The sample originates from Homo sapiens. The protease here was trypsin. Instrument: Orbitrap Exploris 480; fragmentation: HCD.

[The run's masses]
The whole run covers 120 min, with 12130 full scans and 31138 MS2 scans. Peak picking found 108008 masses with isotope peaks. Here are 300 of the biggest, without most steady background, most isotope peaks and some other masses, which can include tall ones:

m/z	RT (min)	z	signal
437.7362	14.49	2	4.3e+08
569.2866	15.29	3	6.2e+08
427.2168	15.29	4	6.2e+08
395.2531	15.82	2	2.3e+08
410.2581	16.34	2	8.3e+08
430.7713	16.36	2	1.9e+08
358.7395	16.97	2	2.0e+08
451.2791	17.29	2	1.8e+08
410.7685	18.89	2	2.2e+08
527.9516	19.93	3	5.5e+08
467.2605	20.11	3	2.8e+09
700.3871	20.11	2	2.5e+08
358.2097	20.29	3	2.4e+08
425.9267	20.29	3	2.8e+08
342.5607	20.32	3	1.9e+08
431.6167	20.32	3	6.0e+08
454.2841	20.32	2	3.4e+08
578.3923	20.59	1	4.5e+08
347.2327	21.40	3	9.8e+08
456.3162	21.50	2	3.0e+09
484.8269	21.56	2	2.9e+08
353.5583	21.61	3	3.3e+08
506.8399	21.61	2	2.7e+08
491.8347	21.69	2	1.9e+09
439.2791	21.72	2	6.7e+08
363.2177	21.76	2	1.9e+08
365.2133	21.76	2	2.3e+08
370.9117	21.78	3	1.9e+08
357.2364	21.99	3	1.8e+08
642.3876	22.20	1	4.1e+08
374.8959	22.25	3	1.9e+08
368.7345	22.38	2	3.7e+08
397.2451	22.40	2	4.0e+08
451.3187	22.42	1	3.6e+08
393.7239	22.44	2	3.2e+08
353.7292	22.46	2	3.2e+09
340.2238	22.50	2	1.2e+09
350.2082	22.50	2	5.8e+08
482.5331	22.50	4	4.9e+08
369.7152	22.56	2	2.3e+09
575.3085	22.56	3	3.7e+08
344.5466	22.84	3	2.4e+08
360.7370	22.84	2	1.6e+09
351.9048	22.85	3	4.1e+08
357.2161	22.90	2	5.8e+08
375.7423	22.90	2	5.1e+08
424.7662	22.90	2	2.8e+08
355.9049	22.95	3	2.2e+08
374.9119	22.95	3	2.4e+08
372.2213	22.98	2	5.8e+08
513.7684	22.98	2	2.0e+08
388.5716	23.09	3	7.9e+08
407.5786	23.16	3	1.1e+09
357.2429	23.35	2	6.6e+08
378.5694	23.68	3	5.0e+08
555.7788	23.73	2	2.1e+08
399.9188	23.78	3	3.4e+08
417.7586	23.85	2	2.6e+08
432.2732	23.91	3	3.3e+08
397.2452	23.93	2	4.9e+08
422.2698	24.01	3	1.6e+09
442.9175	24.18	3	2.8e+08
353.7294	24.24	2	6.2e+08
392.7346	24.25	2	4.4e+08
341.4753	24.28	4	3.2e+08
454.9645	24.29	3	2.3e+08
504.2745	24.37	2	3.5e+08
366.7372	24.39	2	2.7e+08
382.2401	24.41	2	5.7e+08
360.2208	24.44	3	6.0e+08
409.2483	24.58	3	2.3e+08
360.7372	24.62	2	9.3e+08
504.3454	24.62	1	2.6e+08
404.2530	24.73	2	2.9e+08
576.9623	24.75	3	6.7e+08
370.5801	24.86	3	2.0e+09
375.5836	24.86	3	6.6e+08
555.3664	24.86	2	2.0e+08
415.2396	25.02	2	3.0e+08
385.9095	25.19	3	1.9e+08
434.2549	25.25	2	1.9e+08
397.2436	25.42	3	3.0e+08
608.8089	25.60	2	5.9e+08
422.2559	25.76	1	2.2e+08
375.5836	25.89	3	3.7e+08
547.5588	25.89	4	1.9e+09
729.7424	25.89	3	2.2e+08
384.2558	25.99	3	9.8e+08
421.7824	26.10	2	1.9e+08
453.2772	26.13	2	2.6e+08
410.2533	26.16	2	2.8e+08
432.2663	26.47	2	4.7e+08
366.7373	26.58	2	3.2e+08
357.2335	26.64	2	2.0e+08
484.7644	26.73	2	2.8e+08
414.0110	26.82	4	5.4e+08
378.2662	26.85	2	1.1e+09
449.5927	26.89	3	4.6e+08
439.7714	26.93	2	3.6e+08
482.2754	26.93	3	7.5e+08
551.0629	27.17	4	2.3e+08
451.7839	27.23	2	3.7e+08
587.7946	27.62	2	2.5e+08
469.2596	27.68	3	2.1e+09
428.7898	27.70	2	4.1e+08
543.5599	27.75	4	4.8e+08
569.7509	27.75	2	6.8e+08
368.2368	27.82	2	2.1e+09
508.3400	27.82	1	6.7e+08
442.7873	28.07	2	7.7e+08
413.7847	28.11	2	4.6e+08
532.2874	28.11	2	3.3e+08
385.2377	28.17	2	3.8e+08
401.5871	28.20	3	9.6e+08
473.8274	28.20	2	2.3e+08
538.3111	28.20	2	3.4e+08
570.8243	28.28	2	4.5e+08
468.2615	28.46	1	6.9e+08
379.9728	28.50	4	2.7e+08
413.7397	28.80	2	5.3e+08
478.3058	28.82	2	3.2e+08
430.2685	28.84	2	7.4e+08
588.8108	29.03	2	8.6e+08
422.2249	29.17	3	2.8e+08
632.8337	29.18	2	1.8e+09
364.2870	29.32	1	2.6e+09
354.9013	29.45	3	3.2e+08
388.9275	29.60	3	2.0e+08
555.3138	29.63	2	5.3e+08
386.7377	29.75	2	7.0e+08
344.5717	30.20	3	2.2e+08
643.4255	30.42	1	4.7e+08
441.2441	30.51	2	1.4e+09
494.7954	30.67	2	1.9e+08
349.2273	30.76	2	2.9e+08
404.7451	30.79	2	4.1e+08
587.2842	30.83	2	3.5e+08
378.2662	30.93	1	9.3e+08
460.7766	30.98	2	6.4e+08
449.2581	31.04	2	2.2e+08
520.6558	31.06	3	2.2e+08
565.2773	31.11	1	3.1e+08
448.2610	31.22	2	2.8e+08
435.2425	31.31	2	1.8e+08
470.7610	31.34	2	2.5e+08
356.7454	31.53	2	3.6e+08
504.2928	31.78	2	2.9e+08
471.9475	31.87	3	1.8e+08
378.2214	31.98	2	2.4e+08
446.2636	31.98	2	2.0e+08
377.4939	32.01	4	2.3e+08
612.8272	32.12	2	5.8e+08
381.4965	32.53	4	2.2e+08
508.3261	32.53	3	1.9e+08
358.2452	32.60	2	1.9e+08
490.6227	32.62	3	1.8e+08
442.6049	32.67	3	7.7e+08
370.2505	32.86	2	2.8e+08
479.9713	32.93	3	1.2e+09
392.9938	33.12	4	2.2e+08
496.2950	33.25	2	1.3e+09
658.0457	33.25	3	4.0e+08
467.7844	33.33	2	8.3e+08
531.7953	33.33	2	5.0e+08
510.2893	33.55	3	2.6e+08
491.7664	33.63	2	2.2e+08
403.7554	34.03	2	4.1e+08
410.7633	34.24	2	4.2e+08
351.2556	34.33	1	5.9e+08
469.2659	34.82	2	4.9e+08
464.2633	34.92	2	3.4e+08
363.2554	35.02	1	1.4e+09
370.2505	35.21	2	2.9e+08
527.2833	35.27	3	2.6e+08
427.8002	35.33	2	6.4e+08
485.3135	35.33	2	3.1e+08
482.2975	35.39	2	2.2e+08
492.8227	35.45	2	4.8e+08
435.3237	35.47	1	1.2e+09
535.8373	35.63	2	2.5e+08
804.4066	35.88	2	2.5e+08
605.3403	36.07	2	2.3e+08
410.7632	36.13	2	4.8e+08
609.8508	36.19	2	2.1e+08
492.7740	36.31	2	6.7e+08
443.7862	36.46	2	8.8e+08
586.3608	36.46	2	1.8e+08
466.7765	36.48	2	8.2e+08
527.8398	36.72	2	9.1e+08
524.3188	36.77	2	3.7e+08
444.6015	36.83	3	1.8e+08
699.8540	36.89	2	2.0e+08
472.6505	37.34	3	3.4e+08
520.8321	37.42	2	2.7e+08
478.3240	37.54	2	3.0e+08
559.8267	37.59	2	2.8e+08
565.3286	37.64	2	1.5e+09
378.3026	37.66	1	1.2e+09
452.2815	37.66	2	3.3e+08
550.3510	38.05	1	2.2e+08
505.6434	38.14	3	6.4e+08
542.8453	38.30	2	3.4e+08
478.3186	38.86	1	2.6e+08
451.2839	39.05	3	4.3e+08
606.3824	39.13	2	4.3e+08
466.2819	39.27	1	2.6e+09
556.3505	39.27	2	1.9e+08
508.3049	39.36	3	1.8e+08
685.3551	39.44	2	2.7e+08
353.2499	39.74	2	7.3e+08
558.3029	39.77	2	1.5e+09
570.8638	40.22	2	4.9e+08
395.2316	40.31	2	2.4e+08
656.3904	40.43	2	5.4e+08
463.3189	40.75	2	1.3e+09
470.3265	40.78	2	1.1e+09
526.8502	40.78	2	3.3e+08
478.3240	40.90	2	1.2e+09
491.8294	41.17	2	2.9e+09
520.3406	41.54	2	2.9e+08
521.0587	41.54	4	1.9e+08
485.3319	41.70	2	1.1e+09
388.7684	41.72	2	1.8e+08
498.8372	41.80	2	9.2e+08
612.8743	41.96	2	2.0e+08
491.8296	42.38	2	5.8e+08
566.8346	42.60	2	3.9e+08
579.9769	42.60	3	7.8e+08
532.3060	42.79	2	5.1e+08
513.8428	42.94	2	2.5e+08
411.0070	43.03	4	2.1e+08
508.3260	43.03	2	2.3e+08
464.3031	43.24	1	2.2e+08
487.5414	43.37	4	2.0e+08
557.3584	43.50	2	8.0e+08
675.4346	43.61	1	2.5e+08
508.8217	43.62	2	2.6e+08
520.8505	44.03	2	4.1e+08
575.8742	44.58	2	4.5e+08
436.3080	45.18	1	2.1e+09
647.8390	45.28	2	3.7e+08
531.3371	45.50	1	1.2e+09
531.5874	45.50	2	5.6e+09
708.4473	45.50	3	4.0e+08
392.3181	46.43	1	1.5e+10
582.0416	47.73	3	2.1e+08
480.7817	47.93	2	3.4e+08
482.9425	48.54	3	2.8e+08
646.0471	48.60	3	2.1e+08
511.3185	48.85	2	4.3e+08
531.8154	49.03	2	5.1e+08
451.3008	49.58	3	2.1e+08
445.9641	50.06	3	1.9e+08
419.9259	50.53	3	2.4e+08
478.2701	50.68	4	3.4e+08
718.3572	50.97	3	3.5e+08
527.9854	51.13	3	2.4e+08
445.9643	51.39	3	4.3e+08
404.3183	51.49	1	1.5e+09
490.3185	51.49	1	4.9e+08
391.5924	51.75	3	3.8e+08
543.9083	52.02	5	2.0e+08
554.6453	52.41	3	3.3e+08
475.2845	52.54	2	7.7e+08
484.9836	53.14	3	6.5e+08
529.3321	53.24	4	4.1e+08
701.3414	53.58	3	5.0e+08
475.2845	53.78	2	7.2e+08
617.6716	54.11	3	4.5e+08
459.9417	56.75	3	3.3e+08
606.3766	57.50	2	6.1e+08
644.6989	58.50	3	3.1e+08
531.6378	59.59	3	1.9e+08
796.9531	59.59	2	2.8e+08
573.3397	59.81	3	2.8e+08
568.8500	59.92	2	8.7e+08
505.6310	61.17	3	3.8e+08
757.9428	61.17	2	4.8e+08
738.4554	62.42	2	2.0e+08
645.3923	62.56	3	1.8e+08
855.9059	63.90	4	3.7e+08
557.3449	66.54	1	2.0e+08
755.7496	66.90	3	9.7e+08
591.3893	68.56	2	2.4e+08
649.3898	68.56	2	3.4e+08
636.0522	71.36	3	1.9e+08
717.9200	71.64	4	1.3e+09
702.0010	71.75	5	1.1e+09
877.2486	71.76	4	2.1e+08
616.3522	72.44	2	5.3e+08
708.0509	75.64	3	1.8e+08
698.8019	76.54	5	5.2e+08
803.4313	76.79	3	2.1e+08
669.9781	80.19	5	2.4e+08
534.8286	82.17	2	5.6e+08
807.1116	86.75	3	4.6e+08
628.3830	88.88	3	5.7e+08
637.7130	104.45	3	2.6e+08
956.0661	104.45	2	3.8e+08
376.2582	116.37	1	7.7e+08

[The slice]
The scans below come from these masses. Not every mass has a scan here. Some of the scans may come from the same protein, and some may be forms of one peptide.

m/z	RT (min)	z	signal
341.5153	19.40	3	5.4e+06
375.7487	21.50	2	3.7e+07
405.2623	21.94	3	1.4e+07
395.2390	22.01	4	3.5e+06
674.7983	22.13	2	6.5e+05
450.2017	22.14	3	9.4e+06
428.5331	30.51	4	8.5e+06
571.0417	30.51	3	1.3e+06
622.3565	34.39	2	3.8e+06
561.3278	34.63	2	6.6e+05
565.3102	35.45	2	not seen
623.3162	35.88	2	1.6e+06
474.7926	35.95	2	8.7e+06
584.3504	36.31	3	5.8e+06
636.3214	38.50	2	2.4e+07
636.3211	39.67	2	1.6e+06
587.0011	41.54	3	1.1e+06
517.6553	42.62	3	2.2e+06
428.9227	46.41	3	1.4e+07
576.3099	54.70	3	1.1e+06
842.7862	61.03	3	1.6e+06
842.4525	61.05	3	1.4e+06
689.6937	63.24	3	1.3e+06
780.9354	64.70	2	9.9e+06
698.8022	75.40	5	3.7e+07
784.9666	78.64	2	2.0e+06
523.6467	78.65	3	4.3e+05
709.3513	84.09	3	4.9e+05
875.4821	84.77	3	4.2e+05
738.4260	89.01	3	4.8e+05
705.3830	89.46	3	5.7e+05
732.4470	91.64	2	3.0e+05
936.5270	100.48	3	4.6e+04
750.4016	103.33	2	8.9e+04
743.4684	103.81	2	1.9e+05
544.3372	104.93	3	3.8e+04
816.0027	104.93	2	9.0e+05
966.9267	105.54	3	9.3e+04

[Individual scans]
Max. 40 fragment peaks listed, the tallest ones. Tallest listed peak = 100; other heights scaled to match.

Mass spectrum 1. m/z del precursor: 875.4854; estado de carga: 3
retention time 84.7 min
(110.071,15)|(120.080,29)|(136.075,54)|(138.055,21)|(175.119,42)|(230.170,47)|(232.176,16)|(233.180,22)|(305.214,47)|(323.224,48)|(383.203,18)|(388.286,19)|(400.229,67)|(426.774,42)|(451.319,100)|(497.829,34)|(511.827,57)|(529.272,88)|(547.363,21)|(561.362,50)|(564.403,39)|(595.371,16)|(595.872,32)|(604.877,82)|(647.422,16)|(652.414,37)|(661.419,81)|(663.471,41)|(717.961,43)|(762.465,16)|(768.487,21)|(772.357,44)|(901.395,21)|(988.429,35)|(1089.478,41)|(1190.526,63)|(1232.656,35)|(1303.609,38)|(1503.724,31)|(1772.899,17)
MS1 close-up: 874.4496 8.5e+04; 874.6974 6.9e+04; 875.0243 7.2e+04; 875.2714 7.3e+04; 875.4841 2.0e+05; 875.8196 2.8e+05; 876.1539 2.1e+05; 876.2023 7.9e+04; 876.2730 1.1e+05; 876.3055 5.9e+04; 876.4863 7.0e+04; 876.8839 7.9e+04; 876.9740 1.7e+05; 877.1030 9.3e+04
Top candidate: [+304.2071]-K[+304.2071]DGLVSLLTTSEGADEPQR
Confidence: very high
Could also be: n/a
Protein: Galactokinase (GALK1, P51570)
What each peak is: 529.272 [y4], 604.877 [b6++], 661.419 [b7++], 400.229 [y3], 1190.526 [y11], 511.827 [b4++], 561.362 [b5++], 305.214 [tag ion], 772.357 [y7], 717.961 [b8++], 426.774 [b2++], 175.119 [y1], 1089.478 [y10], 1303.609 [y12], 652.414 [b7-H2O++], 988.429 [y9], 595.872 [b6-H2O++], 1503.724 [y14], 901.395 [y8], 768.487 [b9++], 383.203 [y3-NH3], 1772.899 [y17]

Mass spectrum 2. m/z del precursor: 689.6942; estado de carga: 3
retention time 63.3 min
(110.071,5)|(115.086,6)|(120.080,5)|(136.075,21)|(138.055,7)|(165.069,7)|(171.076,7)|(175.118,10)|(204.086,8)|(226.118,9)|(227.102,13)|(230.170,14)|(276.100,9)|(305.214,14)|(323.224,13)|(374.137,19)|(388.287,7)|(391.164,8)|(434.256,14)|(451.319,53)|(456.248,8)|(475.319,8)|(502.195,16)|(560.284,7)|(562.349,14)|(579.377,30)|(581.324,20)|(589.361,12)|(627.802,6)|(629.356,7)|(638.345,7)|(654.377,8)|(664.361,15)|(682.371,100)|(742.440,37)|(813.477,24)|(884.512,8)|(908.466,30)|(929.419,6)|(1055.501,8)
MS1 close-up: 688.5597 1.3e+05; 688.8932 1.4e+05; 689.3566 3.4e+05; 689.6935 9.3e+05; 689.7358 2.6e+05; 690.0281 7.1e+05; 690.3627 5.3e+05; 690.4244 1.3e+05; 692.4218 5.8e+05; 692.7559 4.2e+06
Top candidate: [+304.2071]-EFTPQ[+0.9840]M[+15.9949]QAAYQK[+304.2071]
Confidence: high
Could also be: n/a
Protein: Hemoglobin subunit delta (HBD, P02042) (or a close relative)
What each peak is: 682.371 [b3], 451.319 [y1], 742.440 [y3], 579.377 [y2], 908.466 [b5], 813.477 [y4], 136.075 [imm(Y)], 581.324 [b2], 374.137 [int PQ[+0.9840]M[+15.9949]], 502.195 [int PQ[+0.9840]M[+15.9949]Q], 664.361 [b3-H2O], 562.349 [y2-NH3], 305.214 [tag ion], 434.256 [b1], 227.102 [int PQ[+0.9840]], 276.100 [int M[+15.9949]Q], 884.512 [y5], 1055.501 [b6], 654.377 [a3], 120.080 [imm(F)]

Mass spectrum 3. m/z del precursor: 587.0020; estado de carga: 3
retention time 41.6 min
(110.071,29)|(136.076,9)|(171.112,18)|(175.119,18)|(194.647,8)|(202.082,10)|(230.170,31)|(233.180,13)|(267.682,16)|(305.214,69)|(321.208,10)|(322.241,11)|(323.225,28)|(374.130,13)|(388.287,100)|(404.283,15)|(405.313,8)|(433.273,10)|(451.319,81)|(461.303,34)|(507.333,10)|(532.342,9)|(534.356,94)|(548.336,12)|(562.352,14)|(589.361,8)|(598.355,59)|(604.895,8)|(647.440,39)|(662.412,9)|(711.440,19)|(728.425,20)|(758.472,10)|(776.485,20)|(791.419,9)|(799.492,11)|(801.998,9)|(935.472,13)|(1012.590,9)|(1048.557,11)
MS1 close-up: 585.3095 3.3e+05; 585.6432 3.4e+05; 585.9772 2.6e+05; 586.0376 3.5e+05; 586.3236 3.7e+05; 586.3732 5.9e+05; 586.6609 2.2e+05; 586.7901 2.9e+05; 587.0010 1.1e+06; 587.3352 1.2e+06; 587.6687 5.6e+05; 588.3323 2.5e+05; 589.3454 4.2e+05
Top candidate: LGSNDK[+304.2071]EIM[+15.9949]K[+304.2071]
Confidence: low
Could also be: n/a
Protein: Tubulointerstitial nephritis antigen-like (TINAGL1, Q9GZM7), if the peptide is right
What each peak is: 534.356 [y2-CH4SO], 451.319 [y1], 305.214 [tag ion], 598.355 [y2], 647.440 [y3-CH4SO], 776.485 [y4-CH4SO], 711.440 [y3], 171.112 [b2], 374.130 [int GSND], 1048.557 [b7], 791.419 [int NDK[+304.2071]E]

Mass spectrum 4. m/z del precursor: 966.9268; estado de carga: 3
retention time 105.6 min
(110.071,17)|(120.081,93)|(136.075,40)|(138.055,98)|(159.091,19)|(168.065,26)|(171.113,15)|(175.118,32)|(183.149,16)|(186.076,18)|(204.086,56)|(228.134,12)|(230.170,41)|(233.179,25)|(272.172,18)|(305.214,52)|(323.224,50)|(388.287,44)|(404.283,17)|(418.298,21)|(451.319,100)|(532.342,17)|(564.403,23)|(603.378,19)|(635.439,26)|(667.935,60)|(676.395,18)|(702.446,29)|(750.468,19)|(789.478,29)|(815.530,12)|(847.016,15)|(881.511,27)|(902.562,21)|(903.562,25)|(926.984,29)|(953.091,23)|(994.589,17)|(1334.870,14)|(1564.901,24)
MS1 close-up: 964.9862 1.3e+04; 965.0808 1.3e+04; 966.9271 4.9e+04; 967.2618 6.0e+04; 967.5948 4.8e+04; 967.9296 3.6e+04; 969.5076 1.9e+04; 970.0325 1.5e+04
Top candidate: [+304.2071]-NLGSLLK[+304.2071]PGGFLVIMDALK[+304.2071]
Confidence: very high
Could also be: n/a
Protein: Nicotinamide N-methyltransferase (NNMT, P40261)
What each peak is: 451.319 [y1], 120.081 [imm(F)], 667.935 [b7++], 305.214 [tag ion], 789.478 [b5], 881.511 [y5], 635.439 [y3], 903.562 [b12++], 1564.901 [y12], 564.403 [y2], 953.091 [b13++], 902.562 [b6], 750.468 [y4], 676.395 [b4], 994.589 [y6], 532.342 [b2], 171.113 [int LG], 847.016 [b11++], 1334.870 [b7]

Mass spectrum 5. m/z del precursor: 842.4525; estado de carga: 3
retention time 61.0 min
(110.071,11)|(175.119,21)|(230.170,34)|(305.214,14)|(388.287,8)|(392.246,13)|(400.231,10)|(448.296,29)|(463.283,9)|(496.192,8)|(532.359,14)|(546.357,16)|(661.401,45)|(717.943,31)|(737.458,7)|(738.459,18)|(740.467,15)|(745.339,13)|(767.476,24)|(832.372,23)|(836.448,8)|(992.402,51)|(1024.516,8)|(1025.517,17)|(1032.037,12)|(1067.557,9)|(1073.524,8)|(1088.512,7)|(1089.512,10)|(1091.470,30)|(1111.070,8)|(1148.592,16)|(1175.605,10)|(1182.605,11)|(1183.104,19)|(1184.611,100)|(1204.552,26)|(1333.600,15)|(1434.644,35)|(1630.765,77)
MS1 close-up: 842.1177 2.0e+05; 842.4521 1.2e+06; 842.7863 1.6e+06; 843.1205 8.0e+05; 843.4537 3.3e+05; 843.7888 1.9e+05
Top candidate: [+304.2071]-SAK[+304.2071]PVTELVC[+57.0215]SGQC[+57.0215]GPAR
Confidence: very high
Could also be: n/a
Protein: Sclerostin (SOST, Q9BQB4)
What each peak is: 1630.765 [y15], 992.402 [y9], 661.401 [b7++], 1434.644 [y13], 717.943 [b8++], 1091.470 [y10], 448.296 [b3++], 1204.552 [y11], 767.476 [b9++], 832.372 [y8], 175.119 [y1], 546.357 [b5++], 1333.600 [y12], 305.214 [tag ion], 392.246 [b1], 745.339 [y7], 1032.037 [y16++], 400.231 [y4], 1067.557 [y17++], 463.283 [b2], 836.448 [prec-H2O+++]

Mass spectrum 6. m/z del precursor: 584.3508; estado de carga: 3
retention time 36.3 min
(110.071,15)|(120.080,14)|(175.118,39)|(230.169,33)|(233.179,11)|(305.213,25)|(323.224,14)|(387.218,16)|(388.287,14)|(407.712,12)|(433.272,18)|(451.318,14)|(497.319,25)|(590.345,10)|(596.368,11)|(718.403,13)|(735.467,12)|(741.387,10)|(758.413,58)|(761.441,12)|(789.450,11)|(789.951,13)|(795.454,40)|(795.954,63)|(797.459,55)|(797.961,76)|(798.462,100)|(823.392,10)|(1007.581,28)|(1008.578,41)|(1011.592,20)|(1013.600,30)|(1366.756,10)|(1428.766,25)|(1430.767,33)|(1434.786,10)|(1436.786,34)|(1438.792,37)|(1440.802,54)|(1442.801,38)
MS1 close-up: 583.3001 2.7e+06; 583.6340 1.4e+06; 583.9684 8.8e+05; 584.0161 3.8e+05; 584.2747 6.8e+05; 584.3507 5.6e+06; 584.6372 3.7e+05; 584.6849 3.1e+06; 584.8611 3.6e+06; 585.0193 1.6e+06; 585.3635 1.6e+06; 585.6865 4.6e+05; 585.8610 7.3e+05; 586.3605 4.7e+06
Top candidate: [+304.2071]-QQK[+304.2071]PTLSGQR
Confidence: high
Could also be: n/a
Protein: eIF5-mimic protein 2 (BZW1, Q7L1Q6)
What each peak is: 758.413 [y7], 175.118 [y1], 305.213 [tag ion], 497.319 [b3++], 433.272 [b1], 596.368 [b5++], 741.387 [y7-NH3]

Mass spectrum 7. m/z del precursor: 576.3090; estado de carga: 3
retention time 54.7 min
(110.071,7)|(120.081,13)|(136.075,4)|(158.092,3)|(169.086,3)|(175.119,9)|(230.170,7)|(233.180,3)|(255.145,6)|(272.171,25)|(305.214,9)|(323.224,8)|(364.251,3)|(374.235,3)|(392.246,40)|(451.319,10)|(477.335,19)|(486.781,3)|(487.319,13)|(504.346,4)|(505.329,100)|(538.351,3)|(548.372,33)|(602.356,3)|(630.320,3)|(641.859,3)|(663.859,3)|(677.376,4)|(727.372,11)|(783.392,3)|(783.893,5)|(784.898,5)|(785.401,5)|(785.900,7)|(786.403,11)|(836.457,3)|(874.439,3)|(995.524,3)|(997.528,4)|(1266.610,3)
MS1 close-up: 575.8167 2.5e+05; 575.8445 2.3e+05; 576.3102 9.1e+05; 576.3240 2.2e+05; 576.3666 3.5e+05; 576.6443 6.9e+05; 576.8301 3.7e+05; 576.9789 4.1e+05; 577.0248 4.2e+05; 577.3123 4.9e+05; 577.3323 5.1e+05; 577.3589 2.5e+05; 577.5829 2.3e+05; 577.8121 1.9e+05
Top candidate: [+304.2071]-RTGFSFPTQEPR
Confidence: very high
Could also be: n/a
Protein: Vinexin (SORBS3, O60504)
What each peak is: 272.171 [y2], 120.081 [imm(F)], 727.372 [y6], 305.214 [tag ion], 175.119 [y1], 255.145 [y2-NH3], 1266.610 [y11], 663.859 [b9++], 630.320 [y5], 602.356 [b3-NH3], 158.092 [y1-NH3], 836.457 [b5-NH3], 874.439 [y7]

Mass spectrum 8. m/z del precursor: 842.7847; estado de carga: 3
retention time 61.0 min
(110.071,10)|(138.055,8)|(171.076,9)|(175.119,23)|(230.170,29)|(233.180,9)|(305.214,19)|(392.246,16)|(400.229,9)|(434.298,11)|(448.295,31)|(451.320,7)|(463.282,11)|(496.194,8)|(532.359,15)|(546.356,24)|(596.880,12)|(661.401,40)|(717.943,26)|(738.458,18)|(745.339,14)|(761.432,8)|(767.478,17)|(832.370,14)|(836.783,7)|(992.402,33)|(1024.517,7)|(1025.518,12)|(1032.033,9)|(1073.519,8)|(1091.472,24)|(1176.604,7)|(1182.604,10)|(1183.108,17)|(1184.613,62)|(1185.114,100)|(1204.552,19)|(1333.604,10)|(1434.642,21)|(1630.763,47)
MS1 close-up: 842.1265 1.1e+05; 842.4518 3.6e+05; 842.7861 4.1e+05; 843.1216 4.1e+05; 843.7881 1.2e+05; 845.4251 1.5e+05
Top candidate: [+304.2071]-SAK[+304.2071]PVTELVC[+57.0215]SGQC[+57.0215]GPAR via the M+1 peak
Confidence: very high
Could also be: n/a
Protein: Sclerostin (SOST, Q9BQB4)
What each peak is: 1630.763 [y15], 661.401 [b7++], 992.402 [y9], 448.295 [b3++], 717.943 [b8++], 1091.472 [y10], 546.356 [b5++], 175.119 [y1], 1434.642 [y13], 1204.552 [y11], 305.214 [tag ion], 767.478 [b9++], 392.246 [b1], 832.370 [y8], 745.339 [y7], 596.880 [b6++], 463.282 [b2], 1333.604 [y12], 1032.033 [y16++], 400.229 [y4], 836.783 [prec-NH3+++]

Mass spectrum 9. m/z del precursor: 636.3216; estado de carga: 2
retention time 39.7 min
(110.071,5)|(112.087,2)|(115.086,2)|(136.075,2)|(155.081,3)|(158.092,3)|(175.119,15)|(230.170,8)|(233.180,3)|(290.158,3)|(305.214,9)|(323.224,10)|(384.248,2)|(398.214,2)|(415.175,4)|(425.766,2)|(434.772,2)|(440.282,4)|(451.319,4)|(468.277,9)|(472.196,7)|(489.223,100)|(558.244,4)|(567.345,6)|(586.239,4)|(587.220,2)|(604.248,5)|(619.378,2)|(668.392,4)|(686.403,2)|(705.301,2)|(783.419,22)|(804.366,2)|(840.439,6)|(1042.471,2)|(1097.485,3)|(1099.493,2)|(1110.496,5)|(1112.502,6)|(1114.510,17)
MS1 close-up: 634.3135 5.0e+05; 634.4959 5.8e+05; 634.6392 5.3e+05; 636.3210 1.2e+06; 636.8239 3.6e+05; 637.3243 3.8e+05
Top candidate: [+304.2071]-YVTDGPC[+57.0215]R
Confidence: very high
Could also be: n/a
Protein: Sclerostin (SOST, Q9BQB4)
What each peak is: 489.223 [y4], 783.419 [b4], 175.119 [y1], 468.277 [b1], 305.214 [tag ion], 472.196 [y4-NH3], 567.345 [b2], 840.439 [b5], 604.248 [y5], 415.175 [y3-NH3], 668.392 [b3], 440.282 [a1], 586.239 [y5-H2O], 158.092 [y1-NH3], 155.081 [int GP], 804.366 [y7], 136.075 [imm(Y)], 112.087 [imm(R-NH3)], 587.220 [y5-NH3], 705.301 [y6]

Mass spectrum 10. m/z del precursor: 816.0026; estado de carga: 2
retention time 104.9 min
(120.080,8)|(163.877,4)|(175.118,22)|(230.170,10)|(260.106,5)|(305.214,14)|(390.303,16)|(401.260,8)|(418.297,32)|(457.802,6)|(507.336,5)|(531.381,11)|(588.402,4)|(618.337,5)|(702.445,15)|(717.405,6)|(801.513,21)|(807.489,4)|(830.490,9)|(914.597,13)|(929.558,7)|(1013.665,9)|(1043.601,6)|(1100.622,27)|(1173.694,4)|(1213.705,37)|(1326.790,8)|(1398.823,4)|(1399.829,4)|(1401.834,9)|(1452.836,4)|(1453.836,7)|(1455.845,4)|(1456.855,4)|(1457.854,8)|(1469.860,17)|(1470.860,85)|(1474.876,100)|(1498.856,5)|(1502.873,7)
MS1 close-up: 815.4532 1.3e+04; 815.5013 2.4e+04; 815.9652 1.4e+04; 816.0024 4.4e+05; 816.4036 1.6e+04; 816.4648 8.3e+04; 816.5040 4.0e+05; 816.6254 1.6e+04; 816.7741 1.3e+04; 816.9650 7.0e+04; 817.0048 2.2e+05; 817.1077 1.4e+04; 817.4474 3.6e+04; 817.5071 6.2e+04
Top candidate: [+304.2071]-LLGNVLVC[+57.0215]VLAR
Confidence: very high
Could also be: n/a
Protein: Hemoglobin subunit delta (HBD, P02042) (or a close relative)
What each peak is: 1213.705 [y11], 418.297 [b1], 1100.622 [y10], 175.118 [y1], 801.513 [b5], 390.303 [a1], 702.445 [b4], 305.214 [tag ion], 914.597 [b6], 531.381 [b2], 830.490 [y7], 1013.665 [b7], 929.558 [y8], 717.405 [y6], 1043.601 [y9], 260.106 [int VC[+57.0215]], 618.337 [y5], 807.489 [prec-NH3++], 588.402 [b3], 1173.694 [b8]

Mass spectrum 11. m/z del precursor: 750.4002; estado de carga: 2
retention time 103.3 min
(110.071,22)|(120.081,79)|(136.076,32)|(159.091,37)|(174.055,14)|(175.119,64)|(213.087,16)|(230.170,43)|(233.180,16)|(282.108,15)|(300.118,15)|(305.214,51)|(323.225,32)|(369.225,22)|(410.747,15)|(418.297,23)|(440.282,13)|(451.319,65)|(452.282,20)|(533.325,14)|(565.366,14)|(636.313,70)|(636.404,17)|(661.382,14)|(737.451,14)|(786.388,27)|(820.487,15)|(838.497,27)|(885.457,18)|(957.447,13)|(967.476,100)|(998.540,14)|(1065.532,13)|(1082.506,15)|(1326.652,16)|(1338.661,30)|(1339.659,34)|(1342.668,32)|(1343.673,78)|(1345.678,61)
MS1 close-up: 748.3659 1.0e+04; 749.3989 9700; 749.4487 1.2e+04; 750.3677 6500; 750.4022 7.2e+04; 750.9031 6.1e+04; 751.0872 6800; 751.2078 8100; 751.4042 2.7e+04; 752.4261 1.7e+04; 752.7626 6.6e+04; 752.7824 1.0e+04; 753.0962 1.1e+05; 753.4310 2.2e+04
Top candidate: [+304.2071]-LDGAWW[+31.9898]FLR
Confidence: moderate
Could also be: [+304.2071]-LDGAW[+31.9898]WFLR (very low)
These differ only in where the modification sits.
Protein: Tubulointerstitial nephritis antigen-like (TINAGL1, Q9GZM7)
What each peak is, assuming the first: 967.476 [y7], 120.081 [imm(F)], 636.313 [y4-NH3], 175.119 [y1], 305.214 [tag ion], 159.091 [imm(W)], 418.297 [b1], 1082.506 [y8], 533.325 [b2], 661.382 [b4], 1065.532 [b6]

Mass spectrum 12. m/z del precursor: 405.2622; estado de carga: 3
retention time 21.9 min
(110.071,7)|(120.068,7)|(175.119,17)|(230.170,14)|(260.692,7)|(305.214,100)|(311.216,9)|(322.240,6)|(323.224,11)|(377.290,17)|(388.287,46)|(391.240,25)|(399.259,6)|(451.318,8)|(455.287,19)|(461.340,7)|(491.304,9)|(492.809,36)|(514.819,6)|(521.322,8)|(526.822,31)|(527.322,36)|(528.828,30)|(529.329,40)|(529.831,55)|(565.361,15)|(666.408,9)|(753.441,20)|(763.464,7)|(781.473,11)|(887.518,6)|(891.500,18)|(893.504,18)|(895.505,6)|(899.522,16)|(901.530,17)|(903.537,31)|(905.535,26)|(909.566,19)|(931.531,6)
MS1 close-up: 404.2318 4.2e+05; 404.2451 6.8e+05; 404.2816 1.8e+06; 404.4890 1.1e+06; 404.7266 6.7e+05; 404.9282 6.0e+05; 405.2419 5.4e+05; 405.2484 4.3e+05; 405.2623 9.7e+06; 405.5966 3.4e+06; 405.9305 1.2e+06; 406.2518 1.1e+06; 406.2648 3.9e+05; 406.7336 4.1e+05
Top candidate: none found

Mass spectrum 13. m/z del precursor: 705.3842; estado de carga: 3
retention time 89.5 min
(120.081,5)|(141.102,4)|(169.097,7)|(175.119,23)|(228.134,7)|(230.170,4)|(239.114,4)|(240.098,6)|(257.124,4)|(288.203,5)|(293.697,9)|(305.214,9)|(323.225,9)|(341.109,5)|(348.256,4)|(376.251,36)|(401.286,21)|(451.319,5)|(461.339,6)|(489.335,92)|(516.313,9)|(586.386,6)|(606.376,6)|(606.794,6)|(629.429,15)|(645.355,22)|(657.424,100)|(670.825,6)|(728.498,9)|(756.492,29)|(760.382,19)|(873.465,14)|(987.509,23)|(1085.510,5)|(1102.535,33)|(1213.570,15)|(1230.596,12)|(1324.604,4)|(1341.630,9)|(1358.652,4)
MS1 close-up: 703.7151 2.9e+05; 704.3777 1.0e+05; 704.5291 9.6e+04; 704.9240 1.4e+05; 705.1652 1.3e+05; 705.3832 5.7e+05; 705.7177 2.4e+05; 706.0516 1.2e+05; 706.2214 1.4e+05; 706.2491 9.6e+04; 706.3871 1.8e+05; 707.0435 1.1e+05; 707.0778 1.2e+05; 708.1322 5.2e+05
Top candidate: [+304.2071]-ALPAVQQN[+0.9840]NLDEDLIR
Confidence: high
Could also be: n/a
Protein: Ubiquitin-like modifier-activating enzyme 1 (UBA1, P22314)
What each peak is: 657.424 [b4], 489.335 [b2], 376.251 [b1], 1102.535 [y9], 756.492 [b5], 175.119 [y1], 987.509 [y8], 645.355 [y5], 401.286 [y3], 760.382 [y6], 1213.570 [y10-NH3], 629.429 [a4], 873.465 [y7], 1230.596 [y10], 305.214 [tag ion], 728.498 [a5], 516.313 [y4], 1341.630 [y11-NH3], 228.134 [int VQ], 169.097 [int PA], 670.825 [y11-H2O++], 461.339 [a2], 606.794 [y10-H2O++], 586.386 [b3], 1085.510 [y9-NH3], 288.203 [y2], 257.124 [int QQ], 141.102 [int PA-CO], 348.256 [a1], 1358.652 [y11]

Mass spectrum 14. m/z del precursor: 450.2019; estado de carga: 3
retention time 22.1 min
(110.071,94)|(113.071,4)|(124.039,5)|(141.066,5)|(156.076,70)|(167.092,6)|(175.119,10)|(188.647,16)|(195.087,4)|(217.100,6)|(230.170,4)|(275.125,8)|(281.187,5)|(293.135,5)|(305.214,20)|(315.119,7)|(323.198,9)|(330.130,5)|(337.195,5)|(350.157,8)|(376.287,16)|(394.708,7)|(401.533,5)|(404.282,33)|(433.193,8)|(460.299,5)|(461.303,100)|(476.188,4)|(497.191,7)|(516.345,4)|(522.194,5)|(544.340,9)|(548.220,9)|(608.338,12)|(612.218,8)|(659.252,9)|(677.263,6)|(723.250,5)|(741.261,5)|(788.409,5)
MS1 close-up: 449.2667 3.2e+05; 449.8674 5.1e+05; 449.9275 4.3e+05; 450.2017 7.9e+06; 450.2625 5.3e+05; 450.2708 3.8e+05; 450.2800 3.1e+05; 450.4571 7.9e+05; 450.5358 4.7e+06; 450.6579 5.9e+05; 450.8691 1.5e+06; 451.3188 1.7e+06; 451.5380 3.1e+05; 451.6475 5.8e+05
Top candidate: [+304.2071]-VGM[+15.9949]EDM[+15.9949]GHH
Confidence: very high
Could also be: n/a
Protein: Tubulointerstitial nephritis antigen-like (TINAGL1, Q9GZM7)
What each peak is: 461.303 [b2], 110.071 [imm(H)], 156.076 [y1], 404.282 [b1], 305.214 [tag ion], 376.287 [a1], 608.338 [b3], 544.340 [b3-CH4SO], 548.220 [y5-CH4SO], 350.157 [y3], 433.193 [y4-CH4SO], 275.125 [y2-H2O], 612.218 [y5], 497.191 [y4], 167.092 [int GH-CO], 677.263 [y6-CH4SO], 723.250 [y6-H2O], 741.261 [y6], 293.135 [y2], 788.409 [b5-CH4SO], 195.087 [int GH]

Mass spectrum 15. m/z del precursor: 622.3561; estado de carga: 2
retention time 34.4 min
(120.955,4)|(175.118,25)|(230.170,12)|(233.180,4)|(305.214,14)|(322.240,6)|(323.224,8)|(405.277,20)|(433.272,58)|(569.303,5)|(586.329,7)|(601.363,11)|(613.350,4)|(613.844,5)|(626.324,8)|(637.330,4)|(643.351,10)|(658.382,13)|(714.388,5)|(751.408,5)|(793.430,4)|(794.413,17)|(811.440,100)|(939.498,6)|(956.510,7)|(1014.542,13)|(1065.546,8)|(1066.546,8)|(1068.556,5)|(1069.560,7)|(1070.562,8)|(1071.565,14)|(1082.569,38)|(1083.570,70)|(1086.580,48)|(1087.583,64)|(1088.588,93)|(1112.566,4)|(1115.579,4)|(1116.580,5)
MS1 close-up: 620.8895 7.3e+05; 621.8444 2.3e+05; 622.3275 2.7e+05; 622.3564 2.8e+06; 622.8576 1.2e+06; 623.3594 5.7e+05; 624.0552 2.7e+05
Top candidate: [+304.2071]-QPAGPGSGIR
Confidence: very high
Could also be: n/a
Protein: Inactive C-alpha-formylglycine-generating enzyme 2 (SUMF2, Q8NBJ7)
What each peak is: 811.440 [y9], 433.272 [b1], 175.118 [y1], 405.277 [a1], 794.413 [y9-NH3], 305.214 [tag ion], 658.382 [b4], 601.363 [b3], 643.351 [y7], 626.324 [y7-NH3], 586.329 [y6], 956.510 [b8], 569.303 [y6-NH3], 714.388 [y8], 613.844 [prec-NH3++], 613.350 [prec-H2O++], 793.430 [y9-H2O]

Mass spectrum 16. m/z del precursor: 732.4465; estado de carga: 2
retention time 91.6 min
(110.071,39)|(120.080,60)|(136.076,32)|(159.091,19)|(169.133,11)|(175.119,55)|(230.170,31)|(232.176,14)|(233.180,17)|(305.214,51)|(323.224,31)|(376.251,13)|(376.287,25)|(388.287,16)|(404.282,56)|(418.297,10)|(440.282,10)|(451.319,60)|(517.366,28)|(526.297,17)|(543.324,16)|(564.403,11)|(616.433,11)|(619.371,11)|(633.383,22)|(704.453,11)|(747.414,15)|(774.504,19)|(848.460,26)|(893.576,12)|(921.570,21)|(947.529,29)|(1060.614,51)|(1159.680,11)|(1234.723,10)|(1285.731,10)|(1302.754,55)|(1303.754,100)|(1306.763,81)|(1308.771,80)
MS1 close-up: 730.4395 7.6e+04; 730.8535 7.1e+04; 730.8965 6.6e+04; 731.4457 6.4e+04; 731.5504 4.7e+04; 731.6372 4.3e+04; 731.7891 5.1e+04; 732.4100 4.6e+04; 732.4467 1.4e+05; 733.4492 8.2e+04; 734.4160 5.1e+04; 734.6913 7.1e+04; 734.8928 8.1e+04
Top candidate: [+304.2071]-VLVTGFPASLR
Confidence: very high
Could also be: n/a
Protein: Interferon-induced 35 kDa protein (IFI35, P80217)
What each peak is: 120.080 [imm(F)], 404.282 [b1], 175.119 [y1], 305.214 [tag ion], 1060.614 [y10], 947.529 [y9], 517.366 [b2], 848.460 [y8], 376.287 [a1], 921.570 [b6], 774.504 [b5], 526.297 [y5-NH3], 543.324 [y5], 747.414 [y7], 893.576 [a6], 616.433 [b3]

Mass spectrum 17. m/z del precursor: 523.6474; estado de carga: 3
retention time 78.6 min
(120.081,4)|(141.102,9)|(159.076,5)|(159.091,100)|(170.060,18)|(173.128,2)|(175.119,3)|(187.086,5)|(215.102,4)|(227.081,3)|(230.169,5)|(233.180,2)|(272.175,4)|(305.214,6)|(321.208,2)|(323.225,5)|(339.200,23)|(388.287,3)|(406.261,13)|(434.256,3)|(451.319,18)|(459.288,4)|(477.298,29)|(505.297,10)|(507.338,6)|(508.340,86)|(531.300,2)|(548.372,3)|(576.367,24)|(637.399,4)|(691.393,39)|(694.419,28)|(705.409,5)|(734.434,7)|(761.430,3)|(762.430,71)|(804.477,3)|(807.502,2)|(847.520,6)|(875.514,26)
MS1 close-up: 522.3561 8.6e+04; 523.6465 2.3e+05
Top candidate: [+304.2071]-TAVN[+0.9840]ALWGK[+304.2071]
Confidence: very high
Could also be: n/a
Protein: Hemoglobin subunit delta (HBD, P02042) (or a close relative)
What each peak is: 159.091 [imm(W)], 508.340 [y2], 762.430 [b5], 691.393 [b4], 477.298 [b2], 694.419 [y3], 875.514 [b6], 576.367 [b3], 339.200 [y3-NH3++], 451.319 [y1], 406.261 [b1], 734.434 [a5], 847.520 [a6], 305.214 [tag ion], 459.288 [b2-H2O], 215.102 [int VN[+0.9840]], 548.372 [a3], 807.502 [y4]

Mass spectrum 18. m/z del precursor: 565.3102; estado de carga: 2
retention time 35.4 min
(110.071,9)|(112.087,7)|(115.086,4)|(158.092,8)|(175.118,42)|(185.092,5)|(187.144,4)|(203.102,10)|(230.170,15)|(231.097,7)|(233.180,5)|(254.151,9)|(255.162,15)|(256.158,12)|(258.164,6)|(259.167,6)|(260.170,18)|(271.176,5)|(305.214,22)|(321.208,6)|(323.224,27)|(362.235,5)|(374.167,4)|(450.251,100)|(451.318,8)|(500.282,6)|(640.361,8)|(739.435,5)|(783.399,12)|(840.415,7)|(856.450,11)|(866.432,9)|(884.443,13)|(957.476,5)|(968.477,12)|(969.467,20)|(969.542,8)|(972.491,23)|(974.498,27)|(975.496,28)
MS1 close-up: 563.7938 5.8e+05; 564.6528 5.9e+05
Top candidate: [+304.2071]-YATVSER
Confidence: high
Could also be: n/a
Protein: WASH complex subunit 5 (WASHC5, Q12768)
What each peak is: 175.118 [y1], 305.214 [tag ion], 640.361 [b3], 158.092 [y1-NH3], 112.087 [imm(R-NH3)], 739.435 [b4], 374.167 [y3-NH3]

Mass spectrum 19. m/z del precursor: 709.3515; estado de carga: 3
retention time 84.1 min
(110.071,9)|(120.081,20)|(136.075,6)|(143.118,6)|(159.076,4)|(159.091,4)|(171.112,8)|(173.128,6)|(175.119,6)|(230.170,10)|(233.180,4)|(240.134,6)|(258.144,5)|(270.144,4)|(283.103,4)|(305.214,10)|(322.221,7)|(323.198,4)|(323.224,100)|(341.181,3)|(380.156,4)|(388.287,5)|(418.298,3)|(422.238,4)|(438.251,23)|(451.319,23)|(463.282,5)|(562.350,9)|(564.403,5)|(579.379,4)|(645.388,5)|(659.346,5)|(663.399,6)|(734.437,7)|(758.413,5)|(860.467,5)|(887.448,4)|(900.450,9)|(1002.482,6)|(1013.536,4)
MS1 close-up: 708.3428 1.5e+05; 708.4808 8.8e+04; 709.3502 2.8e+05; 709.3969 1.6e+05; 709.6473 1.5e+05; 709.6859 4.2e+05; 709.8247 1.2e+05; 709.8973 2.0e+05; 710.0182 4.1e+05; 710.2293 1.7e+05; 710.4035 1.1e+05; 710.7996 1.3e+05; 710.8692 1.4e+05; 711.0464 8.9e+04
Top candidate: no reliable match

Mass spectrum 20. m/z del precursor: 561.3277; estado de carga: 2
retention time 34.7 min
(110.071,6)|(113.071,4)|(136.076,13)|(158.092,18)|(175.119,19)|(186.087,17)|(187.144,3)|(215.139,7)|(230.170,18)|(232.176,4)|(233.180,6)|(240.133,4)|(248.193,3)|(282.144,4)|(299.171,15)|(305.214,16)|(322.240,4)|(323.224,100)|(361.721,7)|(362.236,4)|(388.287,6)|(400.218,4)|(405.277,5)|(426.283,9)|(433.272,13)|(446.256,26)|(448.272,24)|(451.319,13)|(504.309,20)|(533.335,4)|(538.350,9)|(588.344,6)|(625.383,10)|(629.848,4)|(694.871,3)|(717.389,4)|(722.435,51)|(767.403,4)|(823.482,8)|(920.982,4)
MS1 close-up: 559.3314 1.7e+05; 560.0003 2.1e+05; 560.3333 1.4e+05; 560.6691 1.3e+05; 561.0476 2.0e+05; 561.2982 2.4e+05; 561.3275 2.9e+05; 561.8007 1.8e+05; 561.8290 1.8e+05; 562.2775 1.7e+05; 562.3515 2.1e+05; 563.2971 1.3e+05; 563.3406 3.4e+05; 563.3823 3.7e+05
Top candidate: NALTPSSK[+304.2071]
Confidence: very high
Could also be: n/a
Protein: Early endosome antigen 1 (EEA1, Q15075)
What each peak is: 722.435 [y4], 504.309 [y7++], 158.092 [a2], 186.087 [b2], 305.214 [tag ion], 299.171 [b3], 451.319 [y1], 625.383 [y3], 538.350 [y2], 823.482 [y5], 361.721 [y4++], 282.144 [b3-NH3], 400.218 [b4]

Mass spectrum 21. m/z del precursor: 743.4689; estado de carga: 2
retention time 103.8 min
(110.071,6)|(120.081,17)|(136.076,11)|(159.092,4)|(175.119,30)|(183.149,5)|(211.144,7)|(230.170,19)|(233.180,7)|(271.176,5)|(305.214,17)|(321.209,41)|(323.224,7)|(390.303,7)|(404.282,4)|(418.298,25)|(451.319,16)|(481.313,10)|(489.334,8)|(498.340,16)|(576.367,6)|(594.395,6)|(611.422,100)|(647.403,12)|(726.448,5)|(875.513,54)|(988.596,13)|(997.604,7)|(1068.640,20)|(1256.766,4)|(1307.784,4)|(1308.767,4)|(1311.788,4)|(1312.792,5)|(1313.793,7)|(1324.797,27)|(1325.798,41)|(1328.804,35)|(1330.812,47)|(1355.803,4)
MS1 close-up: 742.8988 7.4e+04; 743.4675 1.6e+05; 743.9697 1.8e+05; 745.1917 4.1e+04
Top candidate: [+304.2071]-LASALDLPLLR
Confidence: very high
Could also be: n/a
Protein: WASH complex subunit 5 (WASHC5, Q12768)
What each peak is: 611.422 [y5], 875.513 [b6], 175.119 [y1], 418.298 [b1], 1068.640 [y10], 305.214 [tag ion], 498.340 [y4], 988.596 [b7], 647.403 [b4], 481.313 [y4-NH3], 489.334 [b2], 997.604 [y9], 390.303 [a1], 211.144 [int LP], 576.367 [b3], 594.395 [y5-NH3], 726.448 [y6], 183.149 [int LP-CO], 271.176 [y2-NH3]

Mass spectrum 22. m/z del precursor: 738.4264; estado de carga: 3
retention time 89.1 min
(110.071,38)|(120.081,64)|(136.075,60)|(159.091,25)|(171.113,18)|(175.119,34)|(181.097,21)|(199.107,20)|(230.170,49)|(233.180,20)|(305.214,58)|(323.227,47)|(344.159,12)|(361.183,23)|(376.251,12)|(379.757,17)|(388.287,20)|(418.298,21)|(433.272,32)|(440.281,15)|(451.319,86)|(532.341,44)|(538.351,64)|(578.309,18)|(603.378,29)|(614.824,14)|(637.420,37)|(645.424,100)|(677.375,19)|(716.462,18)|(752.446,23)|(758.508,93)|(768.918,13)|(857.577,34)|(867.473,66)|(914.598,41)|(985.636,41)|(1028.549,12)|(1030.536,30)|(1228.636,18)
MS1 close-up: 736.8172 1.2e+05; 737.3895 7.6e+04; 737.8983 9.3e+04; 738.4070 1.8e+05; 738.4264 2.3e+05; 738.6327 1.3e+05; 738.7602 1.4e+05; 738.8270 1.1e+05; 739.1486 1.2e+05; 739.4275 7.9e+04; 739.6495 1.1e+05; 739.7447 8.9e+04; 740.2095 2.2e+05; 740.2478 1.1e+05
Top candidate: [+304.2071]-QVLLVGAPTYDDVSK[+304.2071]
Confidence: very high
Could also be: n/a
Protein: Phosphatidylinositol-glycan-specific phospholipase D (GPLD1, P80108)
What each peak is: 645.424 [b3], 758.508 [b4], 451.319 [y1], 867.473 [y5], 538.351 [y2], 136.075 [imm(Y)], 305.214 [tag ion], 532.341 [b2], 914.598 [b6], 985.636 [b7], 637.420 [y3], 857.577 [b5], 433.272 [b1], 1030.536 [y6], 752.446 [y4], 181.097 [int PT-H2O], 199.107 [int PT], 1228.636 [y8], 171.113 [int PT-CO], 614.824 [y8++]

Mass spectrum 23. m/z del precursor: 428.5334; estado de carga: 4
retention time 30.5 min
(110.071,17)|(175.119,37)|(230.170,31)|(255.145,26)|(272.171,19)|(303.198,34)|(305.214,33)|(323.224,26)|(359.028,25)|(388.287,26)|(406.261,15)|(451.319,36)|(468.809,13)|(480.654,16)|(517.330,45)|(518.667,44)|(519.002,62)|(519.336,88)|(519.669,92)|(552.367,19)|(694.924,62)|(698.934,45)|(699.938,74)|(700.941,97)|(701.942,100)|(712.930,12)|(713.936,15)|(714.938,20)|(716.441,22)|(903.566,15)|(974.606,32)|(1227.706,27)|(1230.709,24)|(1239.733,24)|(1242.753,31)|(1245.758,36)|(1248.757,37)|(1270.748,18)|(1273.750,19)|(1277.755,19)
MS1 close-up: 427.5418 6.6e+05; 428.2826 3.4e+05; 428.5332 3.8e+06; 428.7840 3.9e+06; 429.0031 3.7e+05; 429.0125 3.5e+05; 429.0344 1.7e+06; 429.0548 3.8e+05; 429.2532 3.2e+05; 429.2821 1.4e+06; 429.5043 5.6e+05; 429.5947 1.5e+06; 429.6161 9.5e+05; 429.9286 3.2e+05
Top candidate: [+304.2071]-K[+304.2071]AGAAK[+304.2071]PR
Confidence: high
Could also be: n/a
Protein: Histone H1.3 (H1-3, P16402)
What each peak is: 175.119 [y1], 305.214 [tag ion], 974.606 [y7], 255.145 [y2-NH3], 272.171 [y2], 480.654 [b6+++], 903.566 [y6], 468.809 [b4++]

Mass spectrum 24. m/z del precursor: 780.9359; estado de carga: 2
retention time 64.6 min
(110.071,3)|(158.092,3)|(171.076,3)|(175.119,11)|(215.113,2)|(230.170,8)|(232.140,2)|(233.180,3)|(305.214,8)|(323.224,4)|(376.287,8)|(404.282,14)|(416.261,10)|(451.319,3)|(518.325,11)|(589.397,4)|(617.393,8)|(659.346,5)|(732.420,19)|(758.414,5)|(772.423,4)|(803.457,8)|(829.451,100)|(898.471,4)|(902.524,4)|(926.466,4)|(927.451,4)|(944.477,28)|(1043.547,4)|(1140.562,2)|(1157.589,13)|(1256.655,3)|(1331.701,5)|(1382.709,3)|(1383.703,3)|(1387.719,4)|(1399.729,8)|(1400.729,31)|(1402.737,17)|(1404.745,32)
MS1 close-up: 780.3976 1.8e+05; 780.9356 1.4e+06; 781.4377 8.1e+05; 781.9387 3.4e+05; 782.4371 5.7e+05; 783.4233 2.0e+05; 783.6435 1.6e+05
Top candidate: [+304.2071]-VNVDAVGGEALGR
Confidence: very high
Could also be: n/a
Protein: Hemoglobin subunit delta (HBD, P02042) (or a close relative)
What each peak is: 829.451 [y9], 944.477 [y10], 732.420 [b4], 404.282 [b1], 1157.589 [y12], 175.119 [y1], 518.325 [b2], 416.261 [y4], 376.287 [a1], 305.214 [tag ion], 803.457 [b5], 617.393 [b3], 659.346 [y7], 758.414 [y8], 1043.547 [y11], 902.524 [b6], 772.423 [prec-NH3++], 926.466 [y10-H2O], 589.397 [a3], 927.451 [y10-NH3], 158.092 [y1-NH3], 1140.562 [y12-NH3], 232.140 [y2], 215.113 [y2-NH3]

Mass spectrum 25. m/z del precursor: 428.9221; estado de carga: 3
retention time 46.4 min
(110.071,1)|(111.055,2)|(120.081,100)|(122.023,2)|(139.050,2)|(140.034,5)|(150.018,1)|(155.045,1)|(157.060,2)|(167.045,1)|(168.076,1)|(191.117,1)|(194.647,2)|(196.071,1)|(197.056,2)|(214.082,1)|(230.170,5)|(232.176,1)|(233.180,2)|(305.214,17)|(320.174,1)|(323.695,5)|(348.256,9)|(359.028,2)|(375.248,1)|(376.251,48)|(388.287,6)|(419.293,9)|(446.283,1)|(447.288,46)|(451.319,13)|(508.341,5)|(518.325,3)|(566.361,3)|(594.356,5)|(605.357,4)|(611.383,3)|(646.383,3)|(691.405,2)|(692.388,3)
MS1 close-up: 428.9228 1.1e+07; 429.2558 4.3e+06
Top candidate: unknown

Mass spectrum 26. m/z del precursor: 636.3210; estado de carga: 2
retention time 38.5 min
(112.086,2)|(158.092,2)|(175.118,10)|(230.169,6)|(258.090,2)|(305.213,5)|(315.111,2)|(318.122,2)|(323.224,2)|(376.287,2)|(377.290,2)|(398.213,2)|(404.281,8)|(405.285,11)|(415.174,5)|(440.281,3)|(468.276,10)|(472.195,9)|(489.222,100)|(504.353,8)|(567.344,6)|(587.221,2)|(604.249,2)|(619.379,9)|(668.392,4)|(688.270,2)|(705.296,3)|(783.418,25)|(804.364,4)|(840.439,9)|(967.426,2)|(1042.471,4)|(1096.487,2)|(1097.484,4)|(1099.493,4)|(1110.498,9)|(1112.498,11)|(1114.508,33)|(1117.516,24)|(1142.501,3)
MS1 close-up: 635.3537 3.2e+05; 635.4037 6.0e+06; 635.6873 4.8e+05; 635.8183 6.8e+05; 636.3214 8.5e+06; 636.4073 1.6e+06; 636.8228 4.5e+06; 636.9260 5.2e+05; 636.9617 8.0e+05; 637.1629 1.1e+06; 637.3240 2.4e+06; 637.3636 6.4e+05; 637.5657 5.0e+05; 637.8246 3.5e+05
Same precursor as scan 9. Recurring here: scan 9's b3, b4, b5, y1, y4, y5, y6 and y7.
Top candidate: [+304.2071]-YVTDGPC[+57.0215]R
Confidence: very high
Could also be: n/a
Protein: Sclerostin (SOST, Q9BQB4)
What each peak is: 489.222 [y4], 783.418 [b4], 175.118 [y1], 468.276 [b1], 840.439 [b5], 472.195 [y4-NH3], 567.344 [b2], 415.174 [y3-NH3], 305.213 [tag ion], 804.364 [y7], 668.392 [b3], 440.281 [a1], 705.296 [y6], 158.092 [y1-NH3], 604.249 [y5], 258.090 [int PC[+57.0215]], 318.122 [y2-NH3], 112.086 [imm(R-NH3)], 315.111 [int GPC[+57.0215]], 587.221 [y5-NH3], 688.270 [y6-NH3]

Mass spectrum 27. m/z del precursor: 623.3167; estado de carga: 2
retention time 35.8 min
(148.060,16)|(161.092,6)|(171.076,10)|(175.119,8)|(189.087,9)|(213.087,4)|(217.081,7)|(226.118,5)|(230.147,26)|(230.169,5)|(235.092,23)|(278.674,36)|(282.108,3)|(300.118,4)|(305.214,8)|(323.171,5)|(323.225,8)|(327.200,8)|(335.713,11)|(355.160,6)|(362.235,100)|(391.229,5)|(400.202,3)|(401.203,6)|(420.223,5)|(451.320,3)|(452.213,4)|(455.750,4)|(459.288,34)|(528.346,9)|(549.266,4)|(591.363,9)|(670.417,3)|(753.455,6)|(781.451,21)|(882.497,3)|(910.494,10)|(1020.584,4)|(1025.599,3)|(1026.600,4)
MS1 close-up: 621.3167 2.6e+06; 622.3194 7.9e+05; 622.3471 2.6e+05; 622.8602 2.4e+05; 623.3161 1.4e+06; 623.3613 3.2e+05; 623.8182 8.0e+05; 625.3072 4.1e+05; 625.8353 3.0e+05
Top candidate: [+304.2071]-GPPPQETSQ[+0.9840]
Confidence: very high
Could also be: n/a
Protein: Isoform 3 of Myosin-11 (MYH11, P35749-3)
What each peak is: 362.235 [b1], 459.288 [b2], 235.092 [y2], 781.451 [b5], 148.060 [y1], 910.494 [b6], 171.076 [int TS-H2O], 189.087 [int TS], 528.346 [a3], 305.214 [tag ion], 217.081 [y2-H2O], 161.092 [int TS-CO], 355.160 [int PQE], 753.455 [a5], 323.171 [int PPQ], 420.223 [int PPPQ], 226.118 [int PQ], 452.213 [int PPQE], 549.266 [int PPPQE], 882.497 [a6]

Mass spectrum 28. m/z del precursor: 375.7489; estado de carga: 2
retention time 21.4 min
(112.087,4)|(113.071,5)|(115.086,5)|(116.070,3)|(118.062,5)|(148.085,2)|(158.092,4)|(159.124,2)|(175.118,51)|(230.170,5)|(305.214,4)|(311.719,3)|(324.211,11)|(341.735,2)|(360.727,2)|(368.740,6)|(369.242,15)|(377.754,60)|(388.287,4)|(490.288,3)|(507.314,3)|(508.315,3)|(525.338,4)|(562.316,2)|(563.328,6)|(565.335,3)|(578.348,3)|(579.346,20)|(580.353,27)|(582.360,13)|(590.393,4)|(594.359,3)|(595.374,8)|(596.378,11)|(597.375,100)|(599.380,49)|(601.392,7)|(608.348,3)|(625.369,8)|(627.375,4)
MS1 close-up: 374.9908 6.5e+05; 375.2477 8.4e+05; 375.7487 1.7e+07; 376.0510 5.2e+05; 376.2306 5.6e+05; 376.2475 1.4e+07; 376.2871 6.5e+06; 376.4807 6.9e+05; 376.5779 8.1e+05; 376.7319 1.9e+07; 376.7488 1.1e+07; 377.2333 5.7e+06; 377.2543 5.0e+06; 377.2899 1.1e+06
Top candidate: no reliable match

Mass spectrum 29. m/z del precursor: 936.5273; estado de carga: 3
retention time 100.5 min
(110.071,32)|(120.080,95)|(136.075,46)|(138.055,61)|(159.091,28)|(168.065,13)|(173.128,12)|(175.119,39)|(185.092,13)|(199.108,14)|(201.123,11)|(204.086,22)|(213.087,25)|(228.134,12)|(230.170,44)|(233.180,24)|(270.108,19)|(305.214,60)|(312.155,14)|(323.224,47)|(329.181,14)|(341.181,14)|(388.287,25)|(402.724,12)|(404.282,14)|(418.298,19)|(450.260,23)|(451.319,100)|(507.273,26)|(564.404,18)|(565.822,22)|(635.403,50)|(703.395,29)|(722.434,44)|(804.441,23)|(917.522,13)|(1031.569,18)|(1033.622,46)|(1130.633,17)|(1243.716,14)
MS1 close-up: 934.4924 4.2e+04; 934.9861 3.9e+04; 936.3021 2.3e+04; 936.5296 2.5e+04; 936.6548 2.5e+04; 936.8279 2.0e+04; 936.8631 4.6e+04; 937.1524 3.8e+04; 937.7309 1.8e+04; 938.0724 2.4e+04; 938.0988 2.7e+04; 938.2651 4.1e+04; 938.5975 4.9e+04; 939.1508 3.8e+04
Top candidate: [+304.2071]-SDPVTLNVLYGPDVPTISPSK[+304.2071]
Confidence: very high
Could also be: n/a
Protein: Cell adhesion molecule CEACAM6 (CEACAM6, P40199)
What each peak is: 451.319 [y1], 305.214 [tag ion], 635.403 [y3], 136.075 [imm(Y)], 1033.622 [y7], 722.434 [y4], 703.395 [b4], 507.273 [b2], 804.441 [b5], 270.108 [int GPD], 1031.569 [b7], 1130.633 [b8], 1243.716 [b9], 312.155 [int DPV], 329.181 [int TLN], 917.522 [b6]

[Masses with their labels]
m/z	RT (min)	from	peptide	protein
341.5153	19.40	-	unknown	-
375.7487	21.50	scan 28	unknown	-
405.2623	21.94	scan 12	unknown	-
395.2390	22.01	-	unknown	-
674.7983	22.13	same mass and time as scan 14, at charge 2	[+304.2071]-VGM[+15.9949]EDM[+15.9949]GHH	TINAGL1
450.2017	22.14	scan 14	[+304.2071]-VGM[+15.9949]EDM[+15.9949]GHH	TINAGL1
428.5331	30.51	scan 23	[+304.2071]-K[+304.2071]AGAAK[+304.2071]PR	H1-3
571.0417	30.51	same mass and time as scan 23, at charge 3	[+304.2071]-K[+304.2071]AGAAK[+304.2071]PR	H1-3
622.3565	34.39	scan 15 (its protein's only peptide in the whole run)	[+304.2071]-QPAGPGSGIR	SUMF2 (rests on one peptide)
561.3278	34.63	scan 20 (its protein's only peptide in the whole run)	NALTPSSK[+304.2071]	EEA1 (rests on one peptide)
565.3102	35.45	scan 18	[+304.2071]-YATVSER	WASHC5
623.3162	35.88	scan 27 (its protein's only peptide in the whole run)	[+304.2071]-GPPPQETSQ[+0.9840]	MYH11 (rests on one peptide)
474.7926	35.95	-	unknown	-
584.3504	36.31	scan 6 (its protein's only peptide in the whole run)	[+304.2071]-QQK[+304.2071]PTLSGQR	BZW1 (rests on one peptide)
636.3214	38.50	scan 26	[+304.2071]-YVTDGPC[+57.0215]R	SOST
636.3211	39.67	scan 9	[+304.2071]-YVTDGPC[+57.0215]R	SOST
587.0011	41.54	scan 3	LGSNDK[+304.2071]EIM[+15.9949]K[+304.2071] (uncertain)	TINAGL1, if the peptide is right
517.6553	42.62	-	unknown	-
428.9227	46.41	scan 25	unknown	-
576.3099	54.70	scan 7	[+304.2071]-RTGFSFPTQEPR	SORBS3
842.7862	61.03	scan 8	[+304.2071]-SAK[+304.2071]PVTELVC[+57.0215]SGQC[+57.0215]GPAR via the M+1 peak	SOST
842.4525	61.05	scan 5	[+304.2071]-SAK[+304.2071]PVTELVC[+57.0215]SGQC[+57.0215]GPAR	SOST
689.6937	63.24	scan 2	[+304.2071]-EFTPQ[+0.9840]M[+15.9949]QAAYQK[+304.2071]	HBD (or a close relative)
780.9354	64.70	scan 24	[+304.2071]-VNVDAVGGEALGR	HBD (or a close relative)
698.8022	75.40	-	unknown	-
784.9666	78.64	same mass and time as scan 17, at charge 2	[+304.2071]-TAVN[+0.9840]ALWGK[+304.2071]	HBD (or a close relative)
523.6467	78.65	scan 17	[+304.2071]-TAVN[+0.9840]ALWGK[+304.2071]	HBD (or a close relative)
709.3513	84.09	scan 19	unknown	-
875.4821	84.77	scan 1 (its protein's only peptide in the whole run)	[+304.2071]-K[+304.2071]DGLVSLLTTSEGADEPQR	GALK1 (rests on one peptide)
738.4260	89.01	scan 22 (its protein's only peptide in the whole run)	[+304.2071]-QVLLVGAPTYDDVSK[+304.2071]	GPLD1 (rests on one peptide)
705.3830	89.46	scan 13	[+304.2071]-ALPAVQQN[+0.9840]NLDEDLIR	UBA1
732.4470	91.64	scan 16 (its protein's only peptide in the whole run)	[+304.2071]-VLVTGFPASLR	IFI35 (rests on one peptide)
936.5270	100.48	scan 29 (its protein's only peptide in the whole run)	[+304.2071]-SDPVTLNVLYGPDVPTISPSK[+304.2071]	CEACAM6 (rests on one peptide)
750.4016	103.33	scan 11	[+304.2071]-LDGAWW[+31.9898]FLR (site uncertain)	TINAGL1
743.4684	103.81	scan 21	[+304.2071]-LASALDLPLLR	WASHC5
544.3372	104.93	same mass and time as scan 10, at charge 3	[+304.2071]-LLGNVLVC[+57.0215]VLAR	HBD (or a close relative)
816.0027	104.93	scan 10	[+304.2071]-LLGNVLVC[+57.0215]VLAR	HBD (or a close relative)
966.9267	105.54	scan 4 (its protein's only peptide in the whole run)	[+304.2071]-NLGSLLK[+304.2071]PGGFLVIMDALK[+304.2071]	NNMT (rests on one peptide)

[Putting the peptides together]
- Scans 2, 10, 17 and 24: 4 peptides of Hemoglobin subunit delta (HBD, P02042). These scans cover residues 10-31, 106-117 and 122-133 of its 147 residues.
- Scans 5, 8, 9 and 26: 2 peptides of Sclerostin (SOST, Q9BQB4). These scans cover residues 88-113 of its 213 residues.
- Scans 11 and 14: 2 peptides of Tubulointerstitial nephritis antigen-like (TINAGL1, Q9GZM7). These scans cover residues 275-283 and 459-467 of its 467 residues. Scan 3 may belong here too.
- Scans 18 and 21: 2 peptides of WASH complex subunit 5 (WASHC5, Q12768). These scans cover residues 330-336 and 589-599 of its 1159 residues.